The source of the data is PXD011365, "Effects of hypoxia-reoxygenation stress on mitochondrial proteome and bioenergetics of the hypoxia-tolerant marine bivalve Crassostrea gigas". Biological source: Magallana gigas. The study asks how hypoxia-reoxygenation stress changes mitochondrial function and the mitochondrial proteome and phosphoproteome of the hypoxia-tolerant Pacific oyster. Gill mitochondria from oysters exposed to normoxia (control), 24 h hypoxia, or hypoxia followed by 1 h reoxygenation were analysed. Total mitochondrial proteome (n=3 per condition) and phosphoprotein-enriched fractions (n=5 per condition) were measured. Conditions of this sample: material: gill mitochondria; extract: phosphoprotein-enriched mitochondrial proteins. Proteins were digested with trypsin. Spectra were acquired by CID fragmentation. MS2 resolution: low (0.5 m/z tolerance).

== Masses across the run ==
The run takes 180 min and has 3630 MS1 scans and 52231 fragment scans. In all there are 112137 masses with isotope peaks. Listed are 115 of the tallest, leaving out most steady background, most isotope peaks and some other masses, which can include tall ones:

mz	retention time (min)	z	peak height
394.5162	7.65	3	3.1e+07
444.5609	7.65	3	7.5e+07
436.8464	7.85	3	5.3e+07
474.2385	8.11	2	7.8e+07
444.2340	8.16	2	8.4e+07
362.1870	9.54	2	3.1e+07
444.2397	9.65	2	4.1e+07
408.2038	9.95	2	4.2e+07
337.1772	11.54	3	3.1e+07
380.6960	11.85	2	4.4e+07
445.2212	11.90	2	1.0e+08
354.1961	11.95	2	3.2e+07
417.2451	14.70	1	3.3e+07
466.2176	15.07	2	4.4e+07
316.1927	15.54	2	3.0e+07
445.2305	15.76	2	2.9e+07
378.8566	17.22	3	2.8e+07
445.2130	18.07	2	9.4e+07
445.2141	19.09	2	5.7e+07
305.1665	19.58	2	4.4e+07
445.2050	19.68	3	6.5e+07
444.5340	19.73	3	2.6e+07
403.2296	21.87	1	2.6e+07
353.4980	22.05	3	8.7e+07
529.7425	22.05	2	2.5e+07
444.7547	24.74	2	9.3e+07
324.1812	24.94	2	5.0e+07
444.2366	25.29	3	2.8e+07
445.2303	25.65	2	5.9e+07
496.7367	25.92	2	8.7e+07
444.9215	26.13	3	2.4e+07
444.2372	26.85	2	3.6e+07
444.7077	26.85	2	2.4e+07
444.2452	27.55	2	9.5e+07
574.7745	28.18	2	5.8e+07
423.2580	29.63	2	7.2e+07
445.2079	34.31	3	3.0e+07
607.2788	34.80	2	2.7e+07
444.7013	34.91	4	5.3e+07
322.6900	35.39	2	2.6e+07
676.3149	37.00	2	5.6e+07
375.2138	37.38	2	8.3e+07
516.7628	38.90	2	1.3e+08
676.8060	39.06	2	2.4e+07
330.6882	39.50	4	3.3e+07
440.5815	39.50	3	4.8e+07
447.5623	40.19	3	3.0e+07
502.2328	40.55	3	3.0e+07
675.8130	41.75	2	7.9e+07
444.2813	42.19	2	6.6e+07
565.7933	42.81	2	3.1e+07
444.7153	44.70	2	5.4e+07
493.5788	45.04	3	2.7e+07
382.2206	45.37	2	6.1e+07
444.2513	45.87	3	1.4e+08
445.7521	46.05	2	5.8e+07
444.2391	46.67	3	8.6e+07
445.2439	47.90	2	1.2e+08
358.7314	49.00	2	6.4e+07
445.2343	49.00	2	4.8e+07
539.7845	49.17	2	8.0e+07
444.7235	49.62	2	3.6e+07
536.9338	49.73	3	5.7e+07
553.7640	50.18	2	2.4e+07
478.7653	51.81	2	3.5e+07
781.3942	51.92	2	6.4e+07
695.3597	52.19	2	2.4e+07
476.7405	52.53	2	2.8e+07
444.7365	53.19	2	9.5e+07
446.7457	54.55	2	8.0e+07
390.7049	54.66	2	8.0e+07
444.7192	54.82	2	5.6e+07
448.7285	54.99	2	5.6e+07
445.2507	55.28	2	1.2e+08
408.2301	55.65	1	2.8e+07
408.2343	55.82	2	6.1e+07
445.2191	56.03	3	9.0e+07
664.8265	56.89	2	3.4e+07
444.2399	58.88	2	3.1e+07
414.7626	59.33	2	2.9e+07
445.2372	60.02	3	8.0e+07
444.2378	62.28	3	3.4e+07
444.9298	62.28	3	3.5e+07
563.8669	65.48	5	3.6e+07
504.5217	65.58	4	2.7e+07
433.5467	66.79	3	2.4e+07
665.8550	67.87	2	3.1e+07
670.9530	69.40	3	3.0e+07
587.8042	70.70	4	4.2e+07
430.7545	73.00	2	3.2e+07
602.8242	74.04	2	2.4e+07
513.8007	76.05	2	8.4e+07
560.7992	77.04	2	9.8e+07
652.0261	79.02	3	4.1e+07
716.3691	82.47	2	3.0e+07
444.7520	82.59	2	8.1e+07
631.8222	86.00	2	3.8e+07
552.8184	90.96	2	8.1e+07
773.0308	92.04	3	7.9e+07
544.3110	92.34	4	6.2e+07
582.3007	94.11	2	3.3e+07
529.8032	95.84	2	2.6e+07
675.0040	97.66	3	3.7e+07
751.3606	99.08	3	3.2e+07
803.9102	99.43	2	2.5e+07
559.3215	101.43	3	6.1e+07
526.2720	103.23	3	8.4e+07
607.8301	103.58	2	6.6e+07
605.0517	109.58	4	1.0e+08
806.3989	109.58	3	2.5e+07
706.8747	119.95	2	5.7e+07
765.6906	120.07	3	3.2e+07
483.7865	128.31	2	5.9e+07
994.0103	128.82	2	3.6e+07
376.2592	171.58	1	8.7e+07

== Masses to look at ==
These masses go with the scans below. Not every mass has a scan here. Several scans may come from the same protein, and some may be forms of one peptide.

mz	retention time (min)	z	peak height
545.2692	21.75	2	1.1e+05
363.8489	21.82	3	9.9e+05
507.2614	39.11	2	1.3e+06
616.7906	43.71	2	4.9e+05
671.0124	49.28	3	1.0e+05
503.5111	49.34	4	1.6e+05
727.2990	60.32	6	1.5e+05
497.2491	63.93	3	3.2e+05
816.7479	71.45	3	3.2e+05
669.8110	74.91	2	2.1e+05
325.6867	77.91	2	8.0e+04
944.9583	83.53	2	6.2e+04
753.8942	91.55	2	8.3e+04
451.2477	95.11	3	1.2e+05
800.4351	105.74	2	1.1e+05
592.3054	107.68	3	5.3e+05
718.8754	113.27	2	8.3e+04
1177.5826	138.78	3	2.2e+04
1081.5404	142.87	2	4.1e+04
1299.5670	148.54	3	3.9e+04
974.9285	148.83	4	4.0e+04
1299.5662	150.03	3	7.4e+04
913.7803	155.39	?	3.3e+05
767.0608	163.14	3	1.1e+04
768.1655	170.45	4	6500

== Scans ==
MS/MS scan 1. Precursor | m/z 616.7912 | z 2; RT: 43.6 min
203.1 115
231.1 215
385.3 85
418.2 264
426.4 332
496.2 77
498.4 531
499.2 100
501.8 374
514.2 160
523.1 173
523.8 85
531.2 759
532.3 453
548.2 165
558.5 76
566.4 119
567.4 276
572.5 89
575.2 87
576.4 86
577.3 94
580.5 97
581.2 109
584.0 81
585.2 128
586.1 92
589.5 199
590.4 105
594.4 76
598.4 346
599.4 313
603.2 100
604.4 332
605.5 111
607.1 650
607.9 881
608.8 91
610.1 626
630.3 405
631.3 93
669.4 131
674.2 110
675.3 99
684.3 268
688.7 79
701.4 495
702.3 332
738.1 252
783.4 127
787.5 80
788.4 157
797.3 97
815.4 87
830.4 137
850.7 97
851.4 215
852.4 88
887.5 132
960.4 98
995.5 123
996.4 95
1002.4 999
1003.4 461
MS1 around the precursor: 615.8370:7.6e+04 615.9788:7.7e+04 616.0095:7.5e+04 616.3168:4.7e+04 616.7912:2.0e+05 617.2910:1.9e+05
Fragment annotation: {"418.2": "y3+ +QDR", "531.2": "y4+ +I", "630.3": "y5+ +V", "701.4": "y6+ +A", "830.4": "y7+ +E", "887.5": "y8+ +G", "1002.4": "y9+ +N[+0.9840]", "501.8": "y9++", "566.4": "y10++ +E", "231.1": "b2+ +TE", "603.2": "b6+", "815.4": "b8+ +VI", "514.2": "b5-H2O+", "585.2": "b6-H2O+", "684.3": "b7-H2O+", "797.3": "b8-H2O+", "203.1": "a2+", "575.2": "a6+", "607.9": "prec-H2O++", "631.3": "y5+ isotope", "1003.4": "y9+ isotope"}
Best hit: TEN[+0.9840]GEAVIQDR - 99%
Protein: DBH-like monooxygenase protein 2-like protein (CGI_10006998, K1QE34, Magallana gigas)

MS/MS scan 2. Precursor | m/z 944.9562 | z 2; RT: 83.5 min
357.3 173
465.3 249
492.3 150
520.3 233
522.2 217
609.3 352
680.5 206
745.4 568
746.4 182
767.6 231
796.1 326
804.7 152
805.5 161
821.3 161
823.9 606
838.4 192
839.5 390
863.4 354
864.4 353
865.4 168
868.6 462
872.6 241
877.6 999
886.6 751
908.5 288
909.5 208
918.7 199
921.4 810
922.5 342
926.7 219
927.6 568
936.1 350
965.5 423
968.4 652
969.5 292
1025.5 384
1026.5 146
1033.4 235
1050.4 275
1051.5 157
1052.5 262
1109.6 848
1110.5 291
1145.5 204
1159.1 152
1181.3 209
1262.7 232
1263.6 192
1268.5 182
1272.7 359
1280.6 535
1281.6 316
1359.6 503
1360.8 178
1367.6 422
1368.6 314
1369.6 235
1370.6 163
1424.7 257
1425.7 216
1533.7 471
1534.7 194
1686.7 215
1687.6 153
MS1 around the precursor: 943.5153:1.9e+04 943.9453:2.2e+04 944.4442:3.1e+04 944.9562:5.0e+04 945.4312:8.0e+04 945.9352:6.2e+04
Fragment annotation: {"465.3": "y4+", "522.2": "y5+ +G", "609.3": "y6+ +S", "864.4": "y9+ +PSA", "921.4": "y10+ +G", "1050.4": "y11+ +E", "1268.5": "y13+ +SM", "1369.6": "y14+ +T", "520.3": "b5+", "839.5": "b8+ +TSM", "968.4": "b9+ +E", "1025.5": "b10+ +G", "1280.6": "b13+ +PSA", "1367.6": "b14+ +S", "1424.7": "b15+ +G", "886.6": "b18++ +PSY", "821.3": "b8-H2O+", "1262.7": "b13-H2O+", "492.3": "a5+", "936.1": "prec-H2O++", "865.4": "y9+ isotope", "922.5": "y10+ isotope", "969.5": "b9+ isotope", "1026.5": "b10+ isotope", "1051.5": "y11+ isotope", "1263.6": "b13-H2O+ isotope", "1281.6": "b13+ isotope", "1368.6": "b14+ isotope", "1370.6": "y14+ isotope", "1425.7": "b15+ isotope"}
Best hit: LGHVITSMEGPSASGPSYV - 99%
Protein: IPT/TIG domain-containing protein (A0A8W8LRI4, Magallana gigas)

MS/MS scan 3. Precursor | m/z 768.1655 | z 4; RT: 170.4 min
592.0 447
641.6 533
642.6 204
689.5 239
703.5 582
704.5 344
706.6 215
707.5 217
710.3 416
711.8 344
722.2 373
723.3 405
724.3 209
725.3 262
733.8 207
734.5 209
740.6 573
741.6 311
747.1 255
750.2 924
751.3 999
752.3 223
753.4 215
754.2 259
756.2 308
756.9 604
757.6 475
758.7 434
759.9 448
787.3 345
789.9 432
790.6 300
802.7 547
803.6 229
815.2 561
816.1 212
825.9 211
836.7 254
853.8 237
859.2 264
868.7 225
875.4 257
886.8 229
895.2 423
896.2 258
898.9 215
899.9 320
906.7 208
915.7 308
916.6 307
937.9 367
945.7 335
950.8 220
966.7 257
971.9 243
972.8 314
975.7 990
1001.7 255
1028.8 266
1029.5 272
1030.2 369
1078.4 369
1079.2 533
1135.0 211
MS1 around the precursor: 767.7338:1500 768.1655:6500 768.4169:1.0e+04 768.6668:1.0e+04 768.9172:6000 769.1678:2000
Fragment annotation: {"703.5": "y6+", "802.7": "y7+ +V", "756.9": "y14++", "895.2": "y16++ +YL", "815.2": "b14++", "971.9": "b17++ +SNL", "1028.8": "b18++ +L", "1078.4": "b19++ +V", "1135.0": "b20++ +L", "915.7": "y8+ or b16++", "704.5": "y6+ isotope", "803.6": "y7+ isotope"}
Best hit: FEDSQVFSELVYLASNLLVLVNDTIIK - 90%
Protein: Peroxisomal membrane protein PEX16 (A0A8W8NBN0, Magallana gigas)

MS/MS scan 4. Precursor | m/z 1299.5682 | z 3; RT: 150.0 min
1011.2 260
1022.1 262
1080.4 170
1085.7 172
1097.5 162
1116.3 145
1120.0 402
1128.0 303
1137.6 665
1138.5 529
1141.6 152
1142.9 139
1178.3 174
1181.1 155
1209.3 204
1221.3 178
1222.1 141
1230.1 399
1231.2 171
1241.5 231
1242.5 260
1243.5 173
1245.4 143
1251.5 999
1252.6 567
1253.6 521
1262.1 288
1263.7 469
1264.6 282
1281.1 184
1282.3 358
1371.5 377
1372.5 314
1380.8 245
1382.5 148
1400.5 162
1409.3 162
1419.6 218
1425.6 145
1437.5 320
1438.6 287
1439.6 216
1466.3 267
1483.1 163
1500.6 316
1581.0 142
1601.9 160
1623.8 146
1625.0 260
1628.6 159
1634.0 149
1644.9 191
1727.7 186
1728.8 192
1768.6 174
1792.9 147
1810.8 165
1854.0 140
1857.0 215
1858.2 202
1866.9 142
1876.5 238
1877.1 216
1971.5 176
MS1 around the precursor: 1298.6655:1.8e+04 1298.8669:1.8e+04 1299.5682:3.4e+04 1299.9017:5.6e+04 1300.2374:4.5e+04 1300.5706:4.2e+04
Fragment annotation: {"1080.4": "y9+", "1137.6": "y10+ +G", "1251.5": "y11+ +N", "1437.5": "y13+ +SV", "1623.8": "y15+ +GE", "1141.6": "y21++", "1400.5": "y25++", "1371.5": "b11+", "1500.6": "b12+ +E", "1727.7": "b14+ +NL", "1022.1": "b17++ +EGE", "1230.1": "b21++", "1768.6": "b31++", "1419.6": "y13-H2O+", "1128.0": "b19-H2O++", "1138.5": "y10+ isotope", "1252.6": "y11+ isotope", "1372.5": "b11+ isotope", "1438.6": "y13+ isotope", "1728.8": "b14+ isotope"}
Best hit: HNPTEEMQEFQENLEGETEGESVNGPNEMTFTLK picked at isotope +1 - 50%; HNPTEEMQEFQENLEGETEGESVN[+0.9840]GPNEMTFTLK - 30%; HNPTEEMQEFQEN[+0.9840]LEGETEGESVNGPNEMTFTLK - 5%
Protein: Peroxisomal membrane protein PEX16 (A0A8W8NBN0, Magallana gigas)

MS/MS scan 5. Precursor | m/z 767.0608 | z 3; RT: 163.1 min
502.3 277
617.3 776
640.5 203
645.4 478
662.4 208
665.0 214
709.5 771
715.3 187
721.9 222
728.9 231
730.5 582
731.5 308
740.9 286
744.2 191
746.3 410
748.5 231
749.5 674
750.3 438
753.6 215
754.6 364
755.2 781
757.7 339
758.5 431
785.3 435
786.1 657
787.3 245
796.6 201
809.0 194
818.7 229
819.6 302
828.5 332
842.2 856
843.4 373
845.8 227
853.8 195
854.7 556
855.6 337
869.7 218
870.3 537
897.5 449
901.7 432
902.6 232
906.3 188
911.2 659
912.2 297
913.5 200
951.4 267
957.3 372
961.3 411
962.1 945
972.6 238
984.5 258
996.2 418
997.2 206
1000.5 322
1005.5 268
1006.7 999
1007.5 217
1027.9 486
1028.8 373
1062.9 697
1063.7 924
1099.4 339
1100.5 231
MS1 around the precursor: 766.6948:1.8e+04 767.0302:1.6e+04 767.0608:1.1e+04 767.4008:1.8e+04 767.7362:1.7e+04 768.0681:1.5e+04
Fragment annotation: {"502.3": "y4+", "617.3": "y5+ +D", "730.5": "y6+ +I", "972.6": "y8+ +EI", "757.7": "y13++", "1000.5": "b9+", "728.9": "b13++", "785.3": "b14++ +I", "842.2": "b15++ +I", "957.3": "b17++ +DD", "1006.7": "b18++ +V", "731.5": "y6+ isotope"}
Best hit: VDM[+15.9949]EPVVDVVVEEIIDDVIR - 99%
Protein: Serine/threonine-protein kinase 10 (CGI_10009786, K1PC81, Magallana gigas)

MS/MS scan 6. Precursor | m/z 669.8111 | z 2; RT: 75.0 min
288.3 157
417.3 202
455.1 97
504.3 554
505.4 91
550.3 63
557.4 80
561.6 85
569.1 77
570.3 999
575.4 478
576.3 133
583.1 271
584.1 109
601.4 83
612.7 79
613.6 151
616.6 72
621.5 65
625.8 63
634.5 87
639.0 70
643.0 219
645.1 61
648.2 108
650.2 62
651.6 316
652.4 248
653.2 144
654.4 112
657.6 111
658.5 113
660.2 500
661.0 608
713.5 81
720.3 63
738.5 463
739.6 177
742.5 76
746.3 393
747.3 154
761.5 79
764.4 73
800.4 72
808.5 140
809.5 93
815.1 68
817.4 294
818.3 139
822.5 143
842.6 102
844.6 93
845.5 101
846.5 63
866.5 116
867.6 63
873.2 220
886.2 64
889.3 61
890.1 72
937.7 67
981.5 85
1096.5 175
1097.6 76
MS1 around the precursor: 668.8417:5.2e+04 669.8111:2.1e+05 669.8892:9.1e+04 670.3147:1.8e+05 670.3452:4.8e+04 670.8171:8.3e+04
Fragment annotation: {"288.3": "y2+ +LR", "417.3": "y3+ +E", "504.3": "y4+ +S", "575.4": "y5+ +A", "738.5": "y6+ +Y", "866.5": "y7+ +Q", "981.5": "y8+ +D", "1096.5": "y9+ +D", "764.4": "b6+", "557.4": "y5-H2O+", "746.3": "b6-H2O+", "817.4": "b7-H2O+", "661.0": "prec-H2O++", "505.4": "y4+ isotope", "576.3": "y5+ isotope", "739.6": "y6+ isotope", "867.6": "y7+ isotope", "1097.6": "y9+ isotope"}
Best hit: ELDDQYASELR - 99%
Protein: a variant or close relative of Serine/threonine-protein kinase 10 (CGI_10009786, K1PC81, Magallana gigas)

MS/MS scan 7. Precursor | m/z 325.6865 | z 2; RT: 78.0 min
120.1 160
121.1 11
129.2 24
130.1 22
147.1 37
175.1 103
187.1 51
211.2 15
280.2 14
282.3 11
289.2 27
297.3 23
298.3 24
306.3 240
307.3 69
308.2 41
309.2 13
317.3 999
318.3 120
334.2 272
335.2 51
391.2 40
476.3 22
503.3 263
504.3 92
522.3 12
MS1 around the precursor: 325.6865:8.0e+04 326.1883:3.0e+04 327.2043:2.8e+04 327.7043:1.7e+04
Fragment annotation: no assignments
Best hit: unidentified

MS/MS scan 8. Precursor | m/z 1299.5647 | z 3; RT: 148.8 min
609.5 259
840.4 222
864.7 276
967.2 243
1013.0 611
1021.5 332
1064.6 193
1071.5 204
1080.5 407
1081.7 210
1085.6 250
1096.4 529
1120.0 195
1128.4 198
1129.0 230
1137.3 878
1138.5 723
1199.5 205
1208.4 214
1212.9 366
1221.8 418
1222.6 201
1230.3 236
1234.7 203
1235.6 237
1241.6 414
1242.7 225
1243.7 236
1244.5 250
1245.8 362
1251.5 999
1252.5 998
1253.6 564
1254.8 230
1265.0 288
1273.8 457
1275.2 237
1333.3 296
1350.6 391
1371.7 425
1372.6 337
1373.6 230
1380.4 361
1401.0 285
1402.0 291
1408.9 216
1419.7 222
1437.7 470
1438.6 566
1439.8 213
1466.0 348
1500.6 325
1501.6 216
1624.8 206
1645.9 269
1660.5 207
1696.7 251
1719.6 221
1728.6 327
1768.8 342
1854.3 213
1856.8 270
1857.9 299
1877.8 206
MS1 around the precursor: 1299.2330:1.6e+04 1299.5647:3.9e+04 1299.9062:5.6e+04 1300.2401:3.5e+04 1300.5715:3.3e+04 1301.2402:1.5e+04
Fragment annotation: {"609.5": "y5+", "1080.5": "y9+", "1252.5": "y11+ +N[+0.9840]G", "1438.6": "y13+ +SV", "1624.8": "y15+ +GE", "1085.6": "y20++", "1199.5": "y22++ +NL", "1401.0": "y25++ +FQE", "1466.0": "y26++ +E", "967.2": "b8+", "1096.4": "b9+ +E", "1500.6": "b12+ +FQE", "1856.8": "b15+ +NLE", "1137.3": "b19++", "1230.3": "b21++ +GE", "1273.8": "b22++ +S", "1380.4": "b24++ +VN[+0.9840]", "1408.9": "b25++ +G", "1768.8": "b31++", "1013.0": "b17-H2O++", "1128.4": "b19-NH3++ or b19-H2O++", "1265.0": "b22-NH3++ or b22-H2O++", "1371.7": "b11+ or b24-H2O++", "1081.7": "y9+ isotope", "1253.6": "y11+ isotope", "1439.8": "y13+ isotope", "1501.6": "b12+ isotope", "1857.9": "b15+ isotope"}
Best hit: HNPTEEMQEFQENLEGETEGESVN[+0.9840]GPNEMTFTLK - 40%; HNPTEEMQEFQENLEGETEGESVNGPN[+0.9840]EMTFTLK - 20%; HNPTEEMQEFQEN[+0.9840]LEGETEGESVNGPNEMTFTLK - 15%; HNPTEEMQEFQ[+0.9840]ENLEGETEGESVNGPNEMTFTLK - 5%
Protein: Peroxisomal membrane protein PEX16 (A0A8W8NBN0, Magallana gigas), if the peptide is right

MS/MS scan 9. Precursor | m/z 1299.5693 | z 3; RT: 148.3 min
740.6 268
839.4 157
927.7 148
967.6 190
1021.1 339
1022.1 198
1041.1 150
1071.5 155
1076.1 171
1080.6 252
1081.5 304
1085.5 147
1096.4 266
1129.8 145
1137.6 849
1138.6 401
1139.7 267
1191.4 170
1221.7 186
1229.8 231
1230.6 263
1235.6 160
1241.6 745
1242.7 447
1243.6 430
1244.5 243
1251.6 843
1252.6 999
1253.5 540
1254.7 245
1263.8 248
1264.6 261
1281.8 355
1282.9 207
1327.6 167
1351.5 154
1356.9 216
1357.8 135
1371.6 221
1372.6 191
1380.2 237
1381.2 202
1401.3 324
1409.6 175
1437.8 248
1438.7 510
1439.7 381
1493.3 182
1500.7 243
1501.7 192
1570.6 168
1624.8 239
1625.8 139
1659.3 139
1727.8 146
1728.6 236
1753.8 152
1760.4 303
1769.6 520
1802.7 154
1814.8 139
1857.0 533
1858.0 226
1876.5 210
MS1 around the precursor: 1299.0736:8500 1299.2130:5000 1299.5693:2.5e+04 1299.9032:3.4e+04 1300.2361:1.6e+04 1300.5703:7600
Fragment annotation: {"740.6": "y6+", "1080.6": "y9+ +PNE", "1137.6": "y10+ +G", "1252.6": "y11+ +N[+0.9840]", "1438.7": "y13+ +SV", "1624.8": "y15+ +GE", "1753.8": "y16+ +E", "1021.1": "y19++ +GET", "1085.5": "y20++ +E", "1263.8": "y23++ +ENL", "1327.6": "y24++ +Q", "1401.3": "y25++ +F", "839.4": "b7+", "967.6": "b8+ +Q", "1096.4": "b9+ +E", "1371.6": "b11+ +FQ", "1500.7": "b12+ +E", "1727.8": "b14+ +NL", "1857.0": "b15+ +E", "1409.6": "b25++", "1235.6": "y11-NH3+", "1264.6": "b22-H2O++", "1138.6": "y10+ isotope", "1253.5": "y11+ isotope", "1372.6": "b11+ isotope", "1439.7": "y13+ isotope", "1501.7": "b12+ isotope", "1625.8": "y15+ isotope", "1858.0": "b15+ isotope"}
Best hit: HNPTEEMQEFQENLEGETEGESVN[+0.9840]GPNEMTFTLK - 45%; HNPTEEMQEFQENLEGETEGESVNGPN[+0.9840]EMTFTLK - 30%
Protein: Peroxisomal membrane protein PEX16 (A0A8W8NBN0, Magallana gigas), if the peptide is right

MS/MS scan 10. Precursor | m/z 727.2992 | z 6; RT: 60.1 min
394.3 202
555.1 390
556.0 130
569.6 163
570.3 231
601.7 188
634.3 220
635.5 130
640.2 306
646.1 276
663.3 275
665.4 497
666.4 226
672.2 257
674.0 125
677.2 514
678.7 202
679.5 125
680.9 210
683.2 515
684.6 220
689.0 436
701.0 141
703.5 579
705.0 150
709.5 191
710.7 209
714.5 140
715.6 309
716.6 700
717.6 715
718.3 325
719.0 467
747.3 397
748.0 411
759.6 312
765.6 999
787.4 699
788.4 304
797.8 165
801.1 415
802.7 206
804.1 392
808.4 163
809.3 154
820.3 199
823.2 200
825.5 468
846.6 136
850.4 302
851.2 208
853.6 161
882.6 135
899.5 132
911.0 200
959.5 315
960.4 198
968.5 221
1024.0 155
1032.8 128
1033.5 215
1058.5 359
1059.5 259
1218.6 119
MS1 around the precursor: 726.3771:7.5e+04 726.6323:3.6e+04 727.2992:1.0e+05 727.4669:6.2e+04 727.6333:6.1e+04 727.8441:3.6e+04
Fragment annotation: no assignments
Best hit: none found

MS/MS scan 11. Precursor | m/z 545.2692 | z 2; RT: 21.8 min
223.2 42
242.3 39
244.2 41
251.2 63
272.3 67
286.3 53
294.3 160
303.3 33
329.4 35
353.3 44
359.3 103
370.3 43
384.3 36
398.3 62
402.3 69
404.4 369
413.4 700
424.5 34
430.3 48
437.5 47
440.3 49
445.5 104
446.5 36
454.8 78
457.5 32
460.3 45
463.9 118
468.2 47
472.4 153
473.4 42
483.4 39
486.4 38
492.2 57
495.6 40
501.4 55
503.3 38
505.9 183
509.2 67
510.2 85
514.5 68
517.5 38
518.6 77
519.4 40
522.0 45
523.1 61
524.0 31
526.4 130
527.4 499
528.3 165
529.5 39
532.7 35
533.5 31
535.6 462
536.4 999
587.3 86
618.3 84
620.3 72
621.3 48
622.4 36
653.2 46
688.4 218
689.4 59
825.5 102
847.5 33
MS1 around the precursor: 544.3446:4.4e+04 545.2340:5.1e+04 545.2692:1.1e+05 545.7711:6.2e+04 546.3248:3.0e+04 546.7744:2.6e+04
Fragment annotation: {"272.3": "y2+ +PR", "359.3": "y3+ +S", "472.4": "y4+ +L", "587.3": "y5+ +D", "294.3": "y5++", "688.4": "y6+ +T", "825.5": "y7+ +H", "413.4": "y7++", "463.9": "y8++ +T", "402.3": "b3+ +YTH", "503.3": "b4+ +T", "618.3": "b5+ +D", "404.4": "y7-H2O++", "536.4": "prec-H2O++", "473.4": "y4+ isotope", "689.4": "y6+ isotope"}
Best hit: YTHTDLSPR - 99%
Protein: DBH-like monooxygenase protein 2-like protein (CGI_10006998, K1QE34, Magallana gigas)

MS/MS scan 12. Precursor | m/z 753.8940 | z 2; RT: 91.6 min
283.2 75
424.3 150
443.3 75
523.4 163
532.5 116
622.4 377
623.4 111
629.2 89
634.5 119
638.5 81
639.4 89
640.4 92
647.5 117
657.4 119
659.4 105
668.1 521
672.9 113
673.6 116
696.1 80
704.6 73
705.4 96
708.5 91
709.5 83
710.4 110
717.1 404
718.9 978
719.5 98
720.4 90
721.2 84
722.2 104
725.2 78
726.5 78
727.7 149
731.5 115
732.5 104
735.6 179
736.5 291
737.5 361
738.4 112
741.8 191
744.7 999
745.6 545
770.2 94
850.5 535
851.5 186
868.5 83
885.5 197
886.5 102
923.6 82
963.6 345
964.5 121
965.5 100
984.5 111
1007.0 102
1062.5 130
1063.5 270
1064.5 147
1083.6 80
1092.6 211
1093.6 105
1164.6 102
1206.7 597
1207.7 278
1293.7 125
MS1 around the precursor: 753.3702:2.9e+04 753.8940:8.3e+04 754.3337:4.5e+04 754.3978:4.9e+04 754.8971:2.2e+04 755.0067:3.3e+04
Fragment annotation: {"424.3": "y3+ +NYK", "523.4": "y4+ +V", "622.4": "y5+ +V", "737.5": "y6+ +D", "850.5": "y7+ +L", "963.6": "y8+ +I", "1092.6": "y9+ +E", "1206.7": "y10+ +N", "668.1": "y11++ +K", "657.4": "b5+", "885.5": "b7+ +LD", "443.3": "b7++", "984.5": "b8+ +V", "1083.6": "b9+ +V", "283.2": "b2-H2O+", "639.4": "b5-H2O+", "640.4": "b5-NH3+", "868.5": "b7-NH3+", "744.7": "prec-H2O++", "623.4": "y5+ isotope", "738.4": "y6+ isotope", "851.5": "y7+ isotope", "886.5": "b7+ isotope", "964.5": "y8+ isotope", "1093.6": "y9+ isotope", "1207.7": "y10+ isotope"}
Best hit: [+57.0215]-DKNEILDVVNYK - 55%; D[+57.0215]KNEILDVVNYK - 15%; DK[+57.0215]NEILDVVNYK - 5%
Protein: FUN14 domain-containing protein 1 (A0A8W8J2F1, Magallana gigas), if the peptide is right

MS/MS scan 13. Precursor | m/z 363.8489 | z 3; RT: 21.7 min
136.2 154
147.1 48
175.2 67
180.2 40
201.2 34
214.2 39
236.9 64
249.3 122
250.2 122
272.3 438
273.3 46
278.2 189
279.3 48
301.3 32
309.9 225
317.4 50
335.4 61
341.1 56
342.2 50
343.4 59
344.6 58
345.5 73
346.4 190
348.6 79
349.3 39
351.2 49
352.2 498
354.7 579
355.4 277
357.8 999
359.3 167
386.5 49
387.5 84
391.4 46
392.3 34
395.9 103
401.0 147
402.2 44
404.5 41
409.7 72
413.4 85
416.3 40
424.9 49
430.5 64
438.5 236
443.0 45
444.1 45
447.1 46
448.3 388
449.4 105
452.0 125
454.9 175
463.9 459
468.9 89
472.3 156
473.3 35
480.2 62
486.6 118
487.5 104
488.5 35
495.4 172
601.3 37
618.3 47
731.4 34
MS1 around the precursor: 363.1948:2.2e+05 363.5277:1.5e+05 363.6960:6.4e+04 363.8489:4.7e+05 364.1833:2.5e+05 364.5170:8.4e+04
The same neutral mass as scan 11, in a different charge state and at about the same time. Shared peaks include scan 11's b5+, y2+, y3+, y4+, y7++ and y8++.
Fragment annotation: {"175.2": "y1+ +R", "272.3": "y2+ +P", "359.3": "y3+ +S", "472.3": "y4+ +L", "413.4": "y7++ +HTD", "463.9": "y8++ +T", "618.3": "b5+", "731.4": "b6+ +L", "454.9": "y8-H2O++", "401.0": "b7-H2O++", "309.9": "b5++ or y8+++", "136.2": "immonium Y", "473.3": "y4+ isotope"}
Best hit: YTHTDLSPR - 99%
Protein: DBH-like monooxygenase protein 2-like protein (CGI_10006998, K1QE34, Magallana gigas)

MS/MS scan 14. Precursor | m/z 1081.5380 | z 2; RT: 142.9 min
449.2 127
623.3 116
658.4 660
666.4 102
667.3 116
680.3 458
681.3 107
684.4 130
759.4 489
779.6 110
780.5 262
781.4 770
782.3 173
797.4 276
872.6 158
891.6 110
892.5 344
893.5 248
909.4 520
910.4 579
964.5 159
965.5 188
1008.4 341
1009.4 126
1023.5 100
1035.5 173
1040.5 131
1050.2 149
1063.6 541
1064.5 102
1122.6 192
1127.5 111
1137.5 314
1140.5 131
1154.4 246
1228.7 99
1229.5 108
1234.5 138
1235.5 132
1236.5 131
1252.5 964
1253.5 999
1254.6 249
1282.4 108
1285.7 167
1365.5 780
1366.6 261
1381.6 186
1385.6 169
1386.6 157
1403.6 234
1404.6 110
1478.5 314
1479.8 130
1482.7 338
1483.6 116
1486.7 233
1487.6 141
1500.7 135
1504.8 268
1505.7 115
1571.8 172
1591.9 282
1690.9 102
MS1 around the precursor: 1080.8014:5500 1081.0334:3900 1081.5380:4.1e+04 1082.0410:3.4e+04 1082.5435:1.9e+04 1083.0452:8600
Fragment annotation: {"658.4": "y5+", "759.4": "y6+ +T", "872.6": "y7+ +L", "1035.5": "y8+ +Y", "1122.6": "y9+ +S", "1285.7": "y10+ +Y", "1500.7": "y12+ +NT", "1571.8": "y13+ +A", "1040.5": "b10+", "1127.5": "b11+ +S", "1403.6": "b13+ +YL", "1504.8": "b14+ +T", "1023.5": "b10-NH3+", "1385.6": "b13-H2O+", "1486.7": "b14-H2O+", "1404.6": "b13+ isotope", "1487.6": "b14-H2O+ isotope", "1505.7": "b14+ isotope"}
Best hit: ATYAAIANTYSYLTPDLWK - 90%
Protein: Small ribosomal subunit protein uS5 (A0A8W8HYK1, Magallana gigas)

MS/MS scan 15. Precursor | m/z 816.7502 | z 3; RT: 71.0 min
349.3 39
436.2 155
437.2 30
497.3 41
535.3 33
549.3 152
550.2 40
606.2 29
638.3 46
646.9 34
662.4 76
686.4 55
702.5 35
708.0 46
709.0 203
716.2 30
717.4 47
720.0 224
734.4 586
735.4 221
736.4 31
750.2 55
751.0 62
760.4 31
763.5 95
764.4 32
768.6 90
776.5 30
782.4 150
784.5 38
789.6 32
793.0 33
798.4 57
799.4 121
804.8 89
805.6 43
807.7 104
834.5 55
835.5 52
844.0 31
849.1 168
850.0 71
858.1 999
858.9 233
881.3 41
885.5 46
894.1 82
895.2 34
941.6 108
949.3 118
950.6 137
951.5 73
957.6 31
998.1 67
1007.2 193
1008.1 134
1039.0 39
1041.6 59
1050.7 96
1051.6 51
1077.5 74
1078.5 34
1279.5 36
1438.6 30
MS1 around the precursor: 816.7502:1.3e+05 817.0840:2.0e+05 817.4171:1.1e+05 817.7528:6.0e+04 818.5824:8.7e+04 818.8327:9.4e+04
Fragment annotation: {"436.2": "y4+", "549.3": "y5+ +I", "662.4": "y6+ +L", "763.5": "y7+ +T", "834.5": "y8+ +A", "1077.5": "y10+ +QD", "646.9": "y12++ +SQ", "858.1": "y16++", "957.6": "y18++ +AQ", "1039.0": "y19++ +Y", "535.3": "b5+", "606.2": "b6+ +A", "734.4": "b7+ +Q", "1041.6": "b10+ +PPL", "686.4": "b13++ +DSQ", "807.7": "b15++ +QD", "894.1": "b17++ +AT", "950.6": "b18++ +L", "1007.2": "b19++ +I", "1050.7": "b20++ +S", "849.1": "y16-H2O++", "717.4": "b7-NH3+", "941.6": "b18-H2O++", "799.4": "b15-NH3++ or b15-H2O++", "437.2": "y4+ isotope", "550.2": "y5+ isotope", "735.4": "b7+ isotope", "764.4": "y7+ isotope", "1078.5": "y10+ isotope"}
Best hit: KATAYAQPPLDSQQDATLISSSR - 99%
Protein: DBH-like monooxygenase protein 2-like protein (CGI_10006998, K1QE34, Magallana gigas)

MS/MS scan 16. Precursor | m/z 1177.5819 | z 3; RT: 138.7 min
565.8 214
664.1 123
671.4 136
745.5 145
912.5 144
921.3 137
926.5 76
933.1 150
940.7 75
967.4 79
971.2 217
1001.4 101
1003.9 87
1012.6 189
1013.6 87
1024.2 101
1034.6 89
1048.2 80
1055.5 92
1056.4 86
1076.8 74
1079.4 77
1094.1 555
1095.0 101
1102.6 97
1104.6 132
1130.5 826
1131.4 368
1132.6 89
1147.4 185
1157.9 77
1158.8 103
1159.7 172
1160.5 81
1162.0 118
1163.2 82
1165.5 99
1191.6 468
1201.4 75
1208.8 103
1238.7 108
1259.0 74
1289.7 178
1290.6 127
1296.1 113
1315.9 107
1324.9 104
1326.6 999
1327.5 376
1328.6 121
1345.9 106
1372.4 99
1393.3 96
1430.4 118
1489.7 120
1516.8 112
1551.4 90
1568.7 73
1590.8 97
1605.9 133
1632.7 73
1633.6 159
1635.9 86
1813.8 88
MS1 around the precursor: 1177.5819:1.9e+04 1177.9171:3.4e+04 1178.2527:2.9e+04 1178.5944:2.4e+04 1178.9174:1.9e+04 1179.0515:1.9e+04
Fragment annotation: {"1130.5": "y11+", "565.8": "y11++", "1326.6": "y13+ +PV", "664.1": "y13++", "1489.7": "y14+ +Y", "745.5": "y14++", "1590.8": "y15+ +T", "1001.4": "y19++", "1238.7": "y23++", "1296.1": "y24++ +D", "1345.9": "y25++ +V", "1635.9": "y31++", "671.4": "b6+", "940.7": "b9+ +GIV", "1055.5": "b10+ +D", "921.3": "b17++", "971.2": "b18++ +V", "1201.4": "b22++", "1012.6": "b19-H2O++", "1094.1": "b20-H2O++", "912.5": "b17-H2O++ or a9+", "1131.4": "y11+ isotope", "1327.5": "y13+ isotope"}
Best hit: M[+15.9949]LIPTVGIVDSNC[+57.0215]NPTLVTYPVPGNDDSLDAVK - 90%
Protein: Small ribosomal subunit protein uS2m (A0A8W8KRE3, Magallana gigas)

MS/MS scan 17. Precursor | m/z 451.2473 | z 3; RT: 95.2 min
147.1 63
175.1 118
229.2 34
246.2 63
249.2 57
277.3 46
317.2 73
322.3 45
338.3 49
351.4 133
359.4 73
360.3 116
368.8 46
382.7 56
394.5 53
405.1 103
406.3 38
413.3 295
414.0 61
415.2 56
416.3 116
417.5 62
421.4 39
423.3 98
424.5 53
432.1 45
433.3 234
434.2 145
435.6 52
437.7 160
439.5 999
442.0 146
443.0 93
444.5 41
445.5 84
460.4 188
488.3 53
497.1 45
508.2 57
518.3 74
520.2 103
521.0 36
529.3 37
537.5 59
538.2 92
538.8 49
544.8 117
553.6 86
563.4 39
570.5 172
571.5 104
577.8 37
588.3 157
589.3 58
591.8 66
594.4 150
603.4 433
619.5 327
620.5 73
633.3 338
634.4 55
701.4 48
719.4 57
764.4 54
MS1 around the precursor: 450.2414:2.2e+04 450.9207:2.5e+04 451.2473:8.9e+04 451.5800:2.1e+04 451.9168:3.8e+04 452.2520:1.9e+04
Fragment annotation: {"147.1": "y1+ +K", "246.2": "y2+ +V", "460.4": "y4+ +TL", "588.3": "y5+ +Q", "719.4": "y6+ +M", "360.3": "y6++", "538.8": "y9++ +ELD", "405.1": "b3+ +KFE", "518.3": "b4+ +L", "633.3": "b5+ +D", "317.2": "b5++", "764.4": "b6+ +M", "382.7": "b6++", "553.6": "b9++ +QTL", "603.4": "b10++ +V", "351.4": "y6-H2O++", "437.7": "b7-H2O++", "544.8": "b9-H2O++", "594.4": "b10-H2O++", "445.5": "prec-H2O+++", "589.3": "y5+ isotope", "634.4": "b5+ isotope"}
Best hit: KFELDMQTLVK - 99%
Protein: Serine/threonine-protein kinase 10 (CGI_10009786, K1PC81, Magallana gigas)

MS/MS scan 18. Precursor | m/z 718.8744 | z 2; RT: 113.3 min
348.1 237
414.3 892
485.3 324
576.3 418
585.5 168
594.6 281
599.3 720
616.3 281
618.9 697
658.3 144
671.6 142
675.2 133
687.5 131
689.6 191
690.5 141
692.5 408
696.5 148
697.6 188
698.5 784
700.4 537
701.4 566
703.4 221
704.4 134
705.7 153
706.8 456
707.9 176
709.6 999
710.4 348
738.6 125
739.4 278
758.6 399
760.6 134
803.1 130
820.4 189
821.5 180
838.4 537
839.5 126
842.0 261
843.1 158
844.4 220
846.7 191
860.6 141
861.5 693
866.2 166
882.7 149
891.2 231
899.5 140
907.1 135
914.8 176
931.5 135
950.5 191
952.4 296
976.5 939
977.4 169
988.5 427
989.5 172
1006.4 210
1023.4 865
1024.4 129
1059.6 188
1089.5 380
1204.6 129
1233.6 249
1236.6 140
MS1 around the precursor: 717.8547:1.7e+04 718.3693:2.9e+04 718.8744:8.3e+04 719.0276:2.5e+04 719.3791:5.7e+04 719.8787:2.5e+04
Fragment annotation: {"414.3": "y4+", "485.3": "y5+ +A", "599.3": "y6+ +N", "698.5": "y7+ +V", "861.5": "y8+ +Y", "976.5": "y9+ +D", "1089.5": "y10+ +L", "1236.6": "y11+ +F", "618.9": "y11++", "348.1": "b3+ +AEF", "576.3": "b5+ +LD", "739.4": "b6+ +Y", "838.4": "b7+ +V", "952.4": "b8+ +N", "1023.4": "b9+ +A", "1233.6": "b11+ +PI", "820.4": "b7-H2O+", "1006.4": "b9-NH3+", "709.6": "prec-H2O++", "839.5": "b7+ isotope", "977.4": "y9+ isotope", "1024.4": "b9+ isotope"}
Best hit: AEFLDYVNAPIGK - 99%
Protein: hydroxyacid-oxoacid transhydrogenase (A0A8W8N6S3, Magallana gigas)

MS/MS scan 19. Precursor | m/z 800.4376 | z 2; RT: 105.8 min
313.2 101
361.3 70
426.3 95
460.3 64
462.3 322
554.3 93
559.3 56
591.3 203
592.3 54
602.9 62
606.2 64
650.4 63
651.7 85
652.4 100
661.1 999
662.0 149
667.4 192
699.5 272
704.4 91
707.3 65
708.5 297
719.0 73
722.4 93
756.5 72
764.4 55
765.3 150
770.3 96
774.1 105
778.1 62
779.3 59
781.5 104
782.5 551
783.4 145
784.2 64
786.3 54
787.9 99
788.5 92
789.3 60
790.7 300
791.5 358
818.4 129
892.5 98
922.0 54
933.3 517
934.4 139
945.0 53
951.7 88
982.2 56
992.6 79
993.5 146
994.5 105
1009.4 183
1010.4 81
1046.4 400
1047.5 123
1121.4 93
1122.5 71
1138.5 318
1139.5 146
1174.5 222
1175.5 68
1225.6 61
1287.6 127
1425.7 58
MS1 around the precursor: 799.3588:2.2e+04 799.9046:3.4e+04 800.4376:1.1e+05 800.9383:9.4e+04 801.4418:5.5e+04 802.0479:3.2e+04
Fragment annotation: {"462.3": "y4+", "591.3": "y5+ +E", "704.4": "y6+ +L", "818.4": "y7+ +N", "933.3": "y8+ +D", "1046.4": "y9+ +L", "1174.5": "y10+ +Q", "1287.6": "y11+ +L", "708.5": "y12++ +Q", "313.2": "b3+ +AIQ", "426.3": "b4+ +L", "554.3": "b5+ +Q", "667.4": "b6+ +L", "782.5": "b7+ +D", "1009.4": "b9+ +NL", "1138.5": "b10+ +E", "1225.6": "b11+ +S", "1425.7": "b13+ +TV", "699.5": "y12-H2O++", "650.4": "b6-NH3+", "764.4": "b7-H2O+", "992.6": "b9-NH3+", "1121.4": "b10-NH3+", "765.3": "b7-NH3+ or y13++", "791.5": "prec-H2O++", "592.3": "y5+ isotope", "783.4": "b7+ isotope", "934.4": "y8+ isotope", "1010.4": "b9+ isotope", "1047.5": "y9+ isotope", "1122.5": "b10-NH3+ isotope", "1139.5": "b10+ isotope", "1175.5": "y10+ isotope"}
Best hit: AIQLQLDNLESTVR - 99%
Protein: IPT/TIG domain-containing protein (A0A8W8LRI4, Magallana gigas)

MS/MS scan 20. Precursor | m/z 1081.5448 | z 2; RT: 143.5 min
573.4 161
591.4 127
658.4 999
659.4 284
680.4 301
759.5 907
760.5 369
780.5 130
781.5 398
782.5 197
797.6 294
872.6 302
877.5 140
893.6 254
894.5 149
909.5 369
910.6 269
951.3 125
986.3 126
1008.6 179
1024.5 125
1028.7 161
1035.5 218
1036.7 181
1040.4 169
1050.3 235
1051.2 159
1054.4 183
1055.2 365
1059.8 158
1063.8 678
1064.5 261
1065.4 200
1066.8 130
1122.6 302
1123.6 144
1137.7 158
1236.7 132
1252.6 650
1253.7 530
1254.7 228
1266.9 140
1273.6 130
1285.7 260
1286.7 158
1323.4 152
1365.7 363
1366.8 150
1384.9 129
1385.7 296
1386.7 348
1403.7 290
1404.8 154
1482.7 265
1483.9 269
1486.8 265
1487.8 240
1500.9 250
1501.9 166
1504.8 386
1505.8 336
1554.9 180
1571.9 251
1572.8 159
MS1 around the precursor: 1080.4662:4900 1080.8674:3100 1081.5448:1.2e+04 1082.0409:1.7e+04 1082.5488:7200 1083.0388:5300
Same precursor as scan 14. Recurring here: scan 14's y5+, y6+, y7+, y8+, y9+, y10+, y12+ and y13+.
Fragment annotation: {"658.4": "y5+", "759.5": "y6+ +T", "872.6": "y7+ +L", "1035.5": "y8+ +Y", "1122.6": "y9+ +S", "1285.7": "y10+ +Y", "1386.7": "y11+ +T", "1500.9": "y12+ +N", "1571.9": "y13+ +A", "591.4": "b6+", "877.5": "b9+ +ANT", "1040.4": "b10+ +Y", "1403.7": "b13+ +SYL", "1504.8": "b14+ +T", "1482.7": "y12-H2O+", "573.4": "b6-H2O+", "1273.6": "b12-NH3+", "1385.7": "b13-H2O+", "1486.8": "b14-H2O+", "659.4": "y5+ isotope", "760.5": "y6+ isotope", "1036.7": "y8+ isotope", "1123.6": "y9+ isotope", "1286.7": "y10+ isotope", "1404.8": "b13+ isotope", "1501.9": "y12+ isotope", "1505.8": "b14+ isotope", "1572.8": "y13+ isotope"}
Best hit: ATYAAIANTYSYLTPDLWK - 99%
Protein: Small ribosomal subunit protein uS5 (A0A8W8HYK1, Magallana gigas)

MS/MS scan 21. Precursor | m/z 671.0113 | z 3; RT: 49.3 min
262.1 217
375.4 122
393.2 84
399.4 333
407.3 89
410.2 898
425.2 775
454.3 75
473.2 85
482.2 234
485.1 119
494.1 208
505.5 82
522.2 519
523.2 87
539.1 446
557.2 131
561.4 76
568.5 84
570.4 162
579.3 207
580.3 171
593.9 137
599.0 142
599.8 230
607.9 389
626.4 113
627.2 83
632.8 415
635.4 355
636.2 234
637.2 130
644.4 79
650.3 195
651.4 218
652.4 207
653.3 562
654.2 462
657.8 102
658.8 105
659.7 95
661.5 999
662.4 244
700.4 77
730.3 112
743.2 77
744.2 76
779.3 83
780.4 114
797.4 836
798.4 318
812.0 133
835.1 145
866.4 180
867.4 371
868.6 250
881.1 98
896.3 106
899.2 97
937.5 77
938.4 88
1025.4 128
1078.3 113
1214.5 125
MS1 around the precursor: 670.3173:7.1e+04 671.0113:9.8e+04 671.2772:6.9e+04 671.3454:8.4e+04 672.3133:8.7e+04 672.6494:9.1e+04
Fragment annotation: {"700.4": "y6+", "797.4": "y7+ +P", "399.4": "y7++", "896.3": "y8+ +V", "1025.4": "y9+ +E", "835.1": "y14++", "557.2": "y14+++", "899.2": "y15++ +K", "632.8": "y16+++ +V", "730.3": "b6+", "494.1": "b8++ +KQ", "1214.5": "b10+ +EV", "607.9": "b10++", "780.4": "y7-NH3+", "568.5": "y10-H2O++", "454.3": "b4-H2O+", "599.0": "b10-H2O++", "798.4": "y7+ isotope"}
Best hit: DVKEEEKQEVPPVVEEK - 99%
Protein: Serine/threonine-protein kinase 10 (CGI_10009786, K1PC81, Magallana gigas)

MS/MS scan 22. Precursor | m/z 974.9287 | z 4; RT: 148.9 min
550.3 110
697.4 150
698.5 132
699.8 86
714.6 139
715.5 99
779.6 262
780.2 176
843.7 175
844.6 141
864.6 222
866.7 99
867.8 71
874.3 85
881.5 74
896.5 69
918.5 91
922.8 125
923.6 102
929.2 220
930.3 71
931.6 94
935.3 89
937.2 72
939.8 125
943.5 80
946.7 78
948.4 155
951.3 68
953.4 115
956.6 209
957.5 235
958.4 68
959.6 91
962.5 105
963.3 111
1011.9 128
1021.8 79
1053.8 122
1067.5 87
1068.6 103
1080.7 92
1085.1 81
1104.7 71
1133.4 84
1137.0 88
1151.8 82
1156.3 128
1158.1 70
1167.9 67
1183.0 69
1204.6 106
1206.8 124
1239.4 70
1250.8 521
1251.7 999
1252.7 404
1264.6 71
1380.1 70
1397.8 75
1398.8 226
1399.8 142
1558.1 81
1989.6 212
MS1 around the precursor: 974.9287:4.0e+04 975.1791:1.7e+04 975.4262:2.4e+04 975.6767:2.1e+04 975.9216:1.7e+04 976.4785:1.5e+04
Fragment annotation: {"1080.7": "y9+", "1251.7": "y11+ +NG", "1085.1": "y20++", "864.6": "b14++", "929.2": "b15++ +E", "957.5": "b16++ +G", "1021.8": "b17++ +E", "1137.0": "b19++ +TE", "1380.1": "b24++", "1250.8": "b33+++", "918.5": "y17-H2O++", "1264.6": "b22-H2O++", "1252.7": "y11+ isotope"}
Best hit: HNPTEEMQEFQENLEGETEGESVNGPNEMTFTLK picked at isotope +1 - 55%
Protein: Peroxisomal membrane protein PEX16 (A0A8W8NBN0, Magallana gigas), if the peptide is right

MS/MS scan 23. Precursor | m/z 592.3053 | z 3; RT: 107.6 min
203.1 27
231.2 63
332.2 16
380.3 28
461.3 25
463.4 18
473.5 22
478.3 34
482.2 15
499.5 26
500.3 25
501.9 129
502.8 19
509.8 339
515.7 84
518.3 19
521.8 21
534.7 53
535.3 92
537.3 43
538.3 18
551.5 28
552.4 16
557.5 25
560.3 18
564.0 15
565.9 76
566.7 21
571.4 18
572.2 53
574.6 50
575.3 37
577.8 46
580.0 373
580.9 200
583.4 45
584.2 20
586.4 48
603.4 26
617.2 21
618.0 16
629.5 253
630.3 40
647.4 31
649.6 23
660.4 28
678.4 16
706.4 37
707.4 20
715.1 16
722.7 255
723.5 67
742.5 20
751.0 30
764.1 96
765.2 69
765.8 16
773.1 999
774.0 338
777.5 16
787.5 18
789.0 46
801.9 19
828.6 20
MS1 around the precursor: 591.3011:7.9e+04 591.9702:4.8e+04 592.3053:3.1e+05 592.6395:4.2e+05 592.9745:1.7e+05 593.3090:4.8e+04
Fragment annotation: {"603.4": "y5+", "473.5": "y7++ +WR", "501.9": "y8++ +G", "551.5": "y9++ +V", "580.0": "y10++ +G", "629.5": "y11++ +V", "722.7": "y12++ +W", "773.1": "y13++ +T", "515.7": "y13+++", "231.2": "b2+ +TE", "617.2": "b5+ +TWV", "764.1": "y13-H2O++", "509.8": "y13-H2O+++", "203.1": "a2+"}
Best hit: TETWVGVGWRPPSFR - 99%
Protein: DBH-like monooxygenase protein 2-like protein (CGI_10006998, K1QE34, Magallana gigas)

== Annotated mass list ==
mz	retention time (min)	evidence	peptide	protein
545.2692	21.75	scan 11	YTHTDLSPR	DBH-like monooxygenase protein 2-like protein (K1QE34)
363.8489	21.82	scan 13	YTHTDLSPR	DBH-like monooxygenase protein 2-like protein (K1QE34)
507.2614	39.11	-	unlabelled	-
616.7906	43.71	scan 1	TEN[+0.9840]GEAVIQDR	DBH-like monooxygenase protein 2-like protein (K1QE34)
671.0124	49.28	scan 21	DVKEEEKQEVPPVVEEK	Serine/threonine-protein kinase 10 (K1PC81)
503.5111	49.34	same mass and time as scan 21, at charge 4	DVKEEEKQEVPPVVEEK	Serine/threonine-protein kinase 10 (K1PC81)
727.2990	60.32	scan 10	unlabelled	-
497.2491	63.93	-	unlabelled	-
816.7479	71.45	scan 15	KATAYAQPPLDSQQDATLISSSR	DBH-like monooxygenase protein 2-like protein (K1QE34)
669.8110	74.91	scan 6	ELDDQYASELR	a variant or close relative of Serine/threonine-protein kinase 10 (K1PC81)
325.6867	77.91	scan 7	unlabelled	-
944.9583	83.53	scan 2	LGHVITSMEGPSASGPSYV	IPT/TIG domain-containing protein (A0A8W8LRI4)
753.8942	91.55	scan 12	[+57.0215]-DKNEILDVVNYK (uncertain)	FUN14 domain-containing protein 1 (A0A8W8J2F1), if the peptide is right
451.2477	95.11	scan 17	KFELDMQTLVK	Serine/threonine-protein kinase 10 (K1PC81)
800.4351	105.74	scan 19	AIQLQLDNLESTVR	IPT/TIG domain-containing protein (A0A8W8LRI4)
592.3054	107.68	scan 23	TETWVGVGWRPPSFR	DBH-like monooxygenase protein 2-like protein (K1QE34)
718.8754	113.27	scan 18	AEFLDYVNAPIGK	hydroxyacid-oxoacid transhydrogenase (A0A8W8N6S3)
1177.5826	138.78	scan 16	M[+15.9949]LIPTVGIVDSNC[+57.0215]NPTLVTYPVPGNDDSLDAVK	Small ribosomal subunit protein uS2m (A0A8W8KRE3)
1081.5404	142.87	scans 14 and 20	ATYAAIANTYSYLTPDLWK	Small ribosomal subunit protein uS5 (A0A8W8HYK1)
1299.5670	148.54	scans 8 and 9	HNPTEEMQEFQENLEGETEGESVN[+0.9840]GPNEMTFTLK (only a guess)	Peroxisomal membrane protein PEX16 (A0A8W8NBN0), if the peptide is right
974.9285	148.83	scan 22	HNPTEEMQEFQENLEGETEGESVNGPNEMTFTLK picked at isotope +1 (uncertain)	Peroxisomal membrane protein PEX16 (A0A8W8NBN0), if the peptide is right
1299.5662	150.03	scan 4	HNPTEEMQEFQENLEGETEGESVNGPNEMTFTLK picked at isotope +1 (modification uncertain)	Peroxisomal membrane protein PEX16 (A0A8W8NBN0)
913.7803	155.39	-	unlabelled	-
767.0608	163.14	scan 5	VDM[+15.9949]EPVVDVVVEEIIDDVIR	Serine/threonine-protein kinase 10 (K1PC81)
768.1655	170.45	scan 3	FEDSQVFSELVYLASNLLVLVNDTIIK	Peroxisomal membrane protein PEX16 (A0A8W8NBN0)

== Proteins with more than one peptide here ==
- Scans 1, 11, 13, 15 and 23: 4 peptides of DBH-like monooxygenase protein 2-like protein (CGI_10006998, K1QE34, Magallana gigas). These scans cover residues 251-259, 281-295 and 905-938 of its 1256 residues.
- Scans 2 and 19: 2 peptides of IPT/TIG domain-containing protein (A0A8W8LRI4, Magallana gigas). These scans cover residues 364-377 and 802-820 of its 820 residues.
- Scans 3 and 4: 2 peptides of Peroxisomal membrane protein PEX16 (A0A8W8NBN0, Magallana gigas). These scans cover residues 47-73 and 162-195 of its 362 residues. Scans 8, 9 and 22 may belong here too.
- Scans 5, 6, 17 and 21: 4 peptides of Serine/threonine-protein kinase 10 (CGI_10009786, K1PC81, Magallana gigas) or of its close relatives.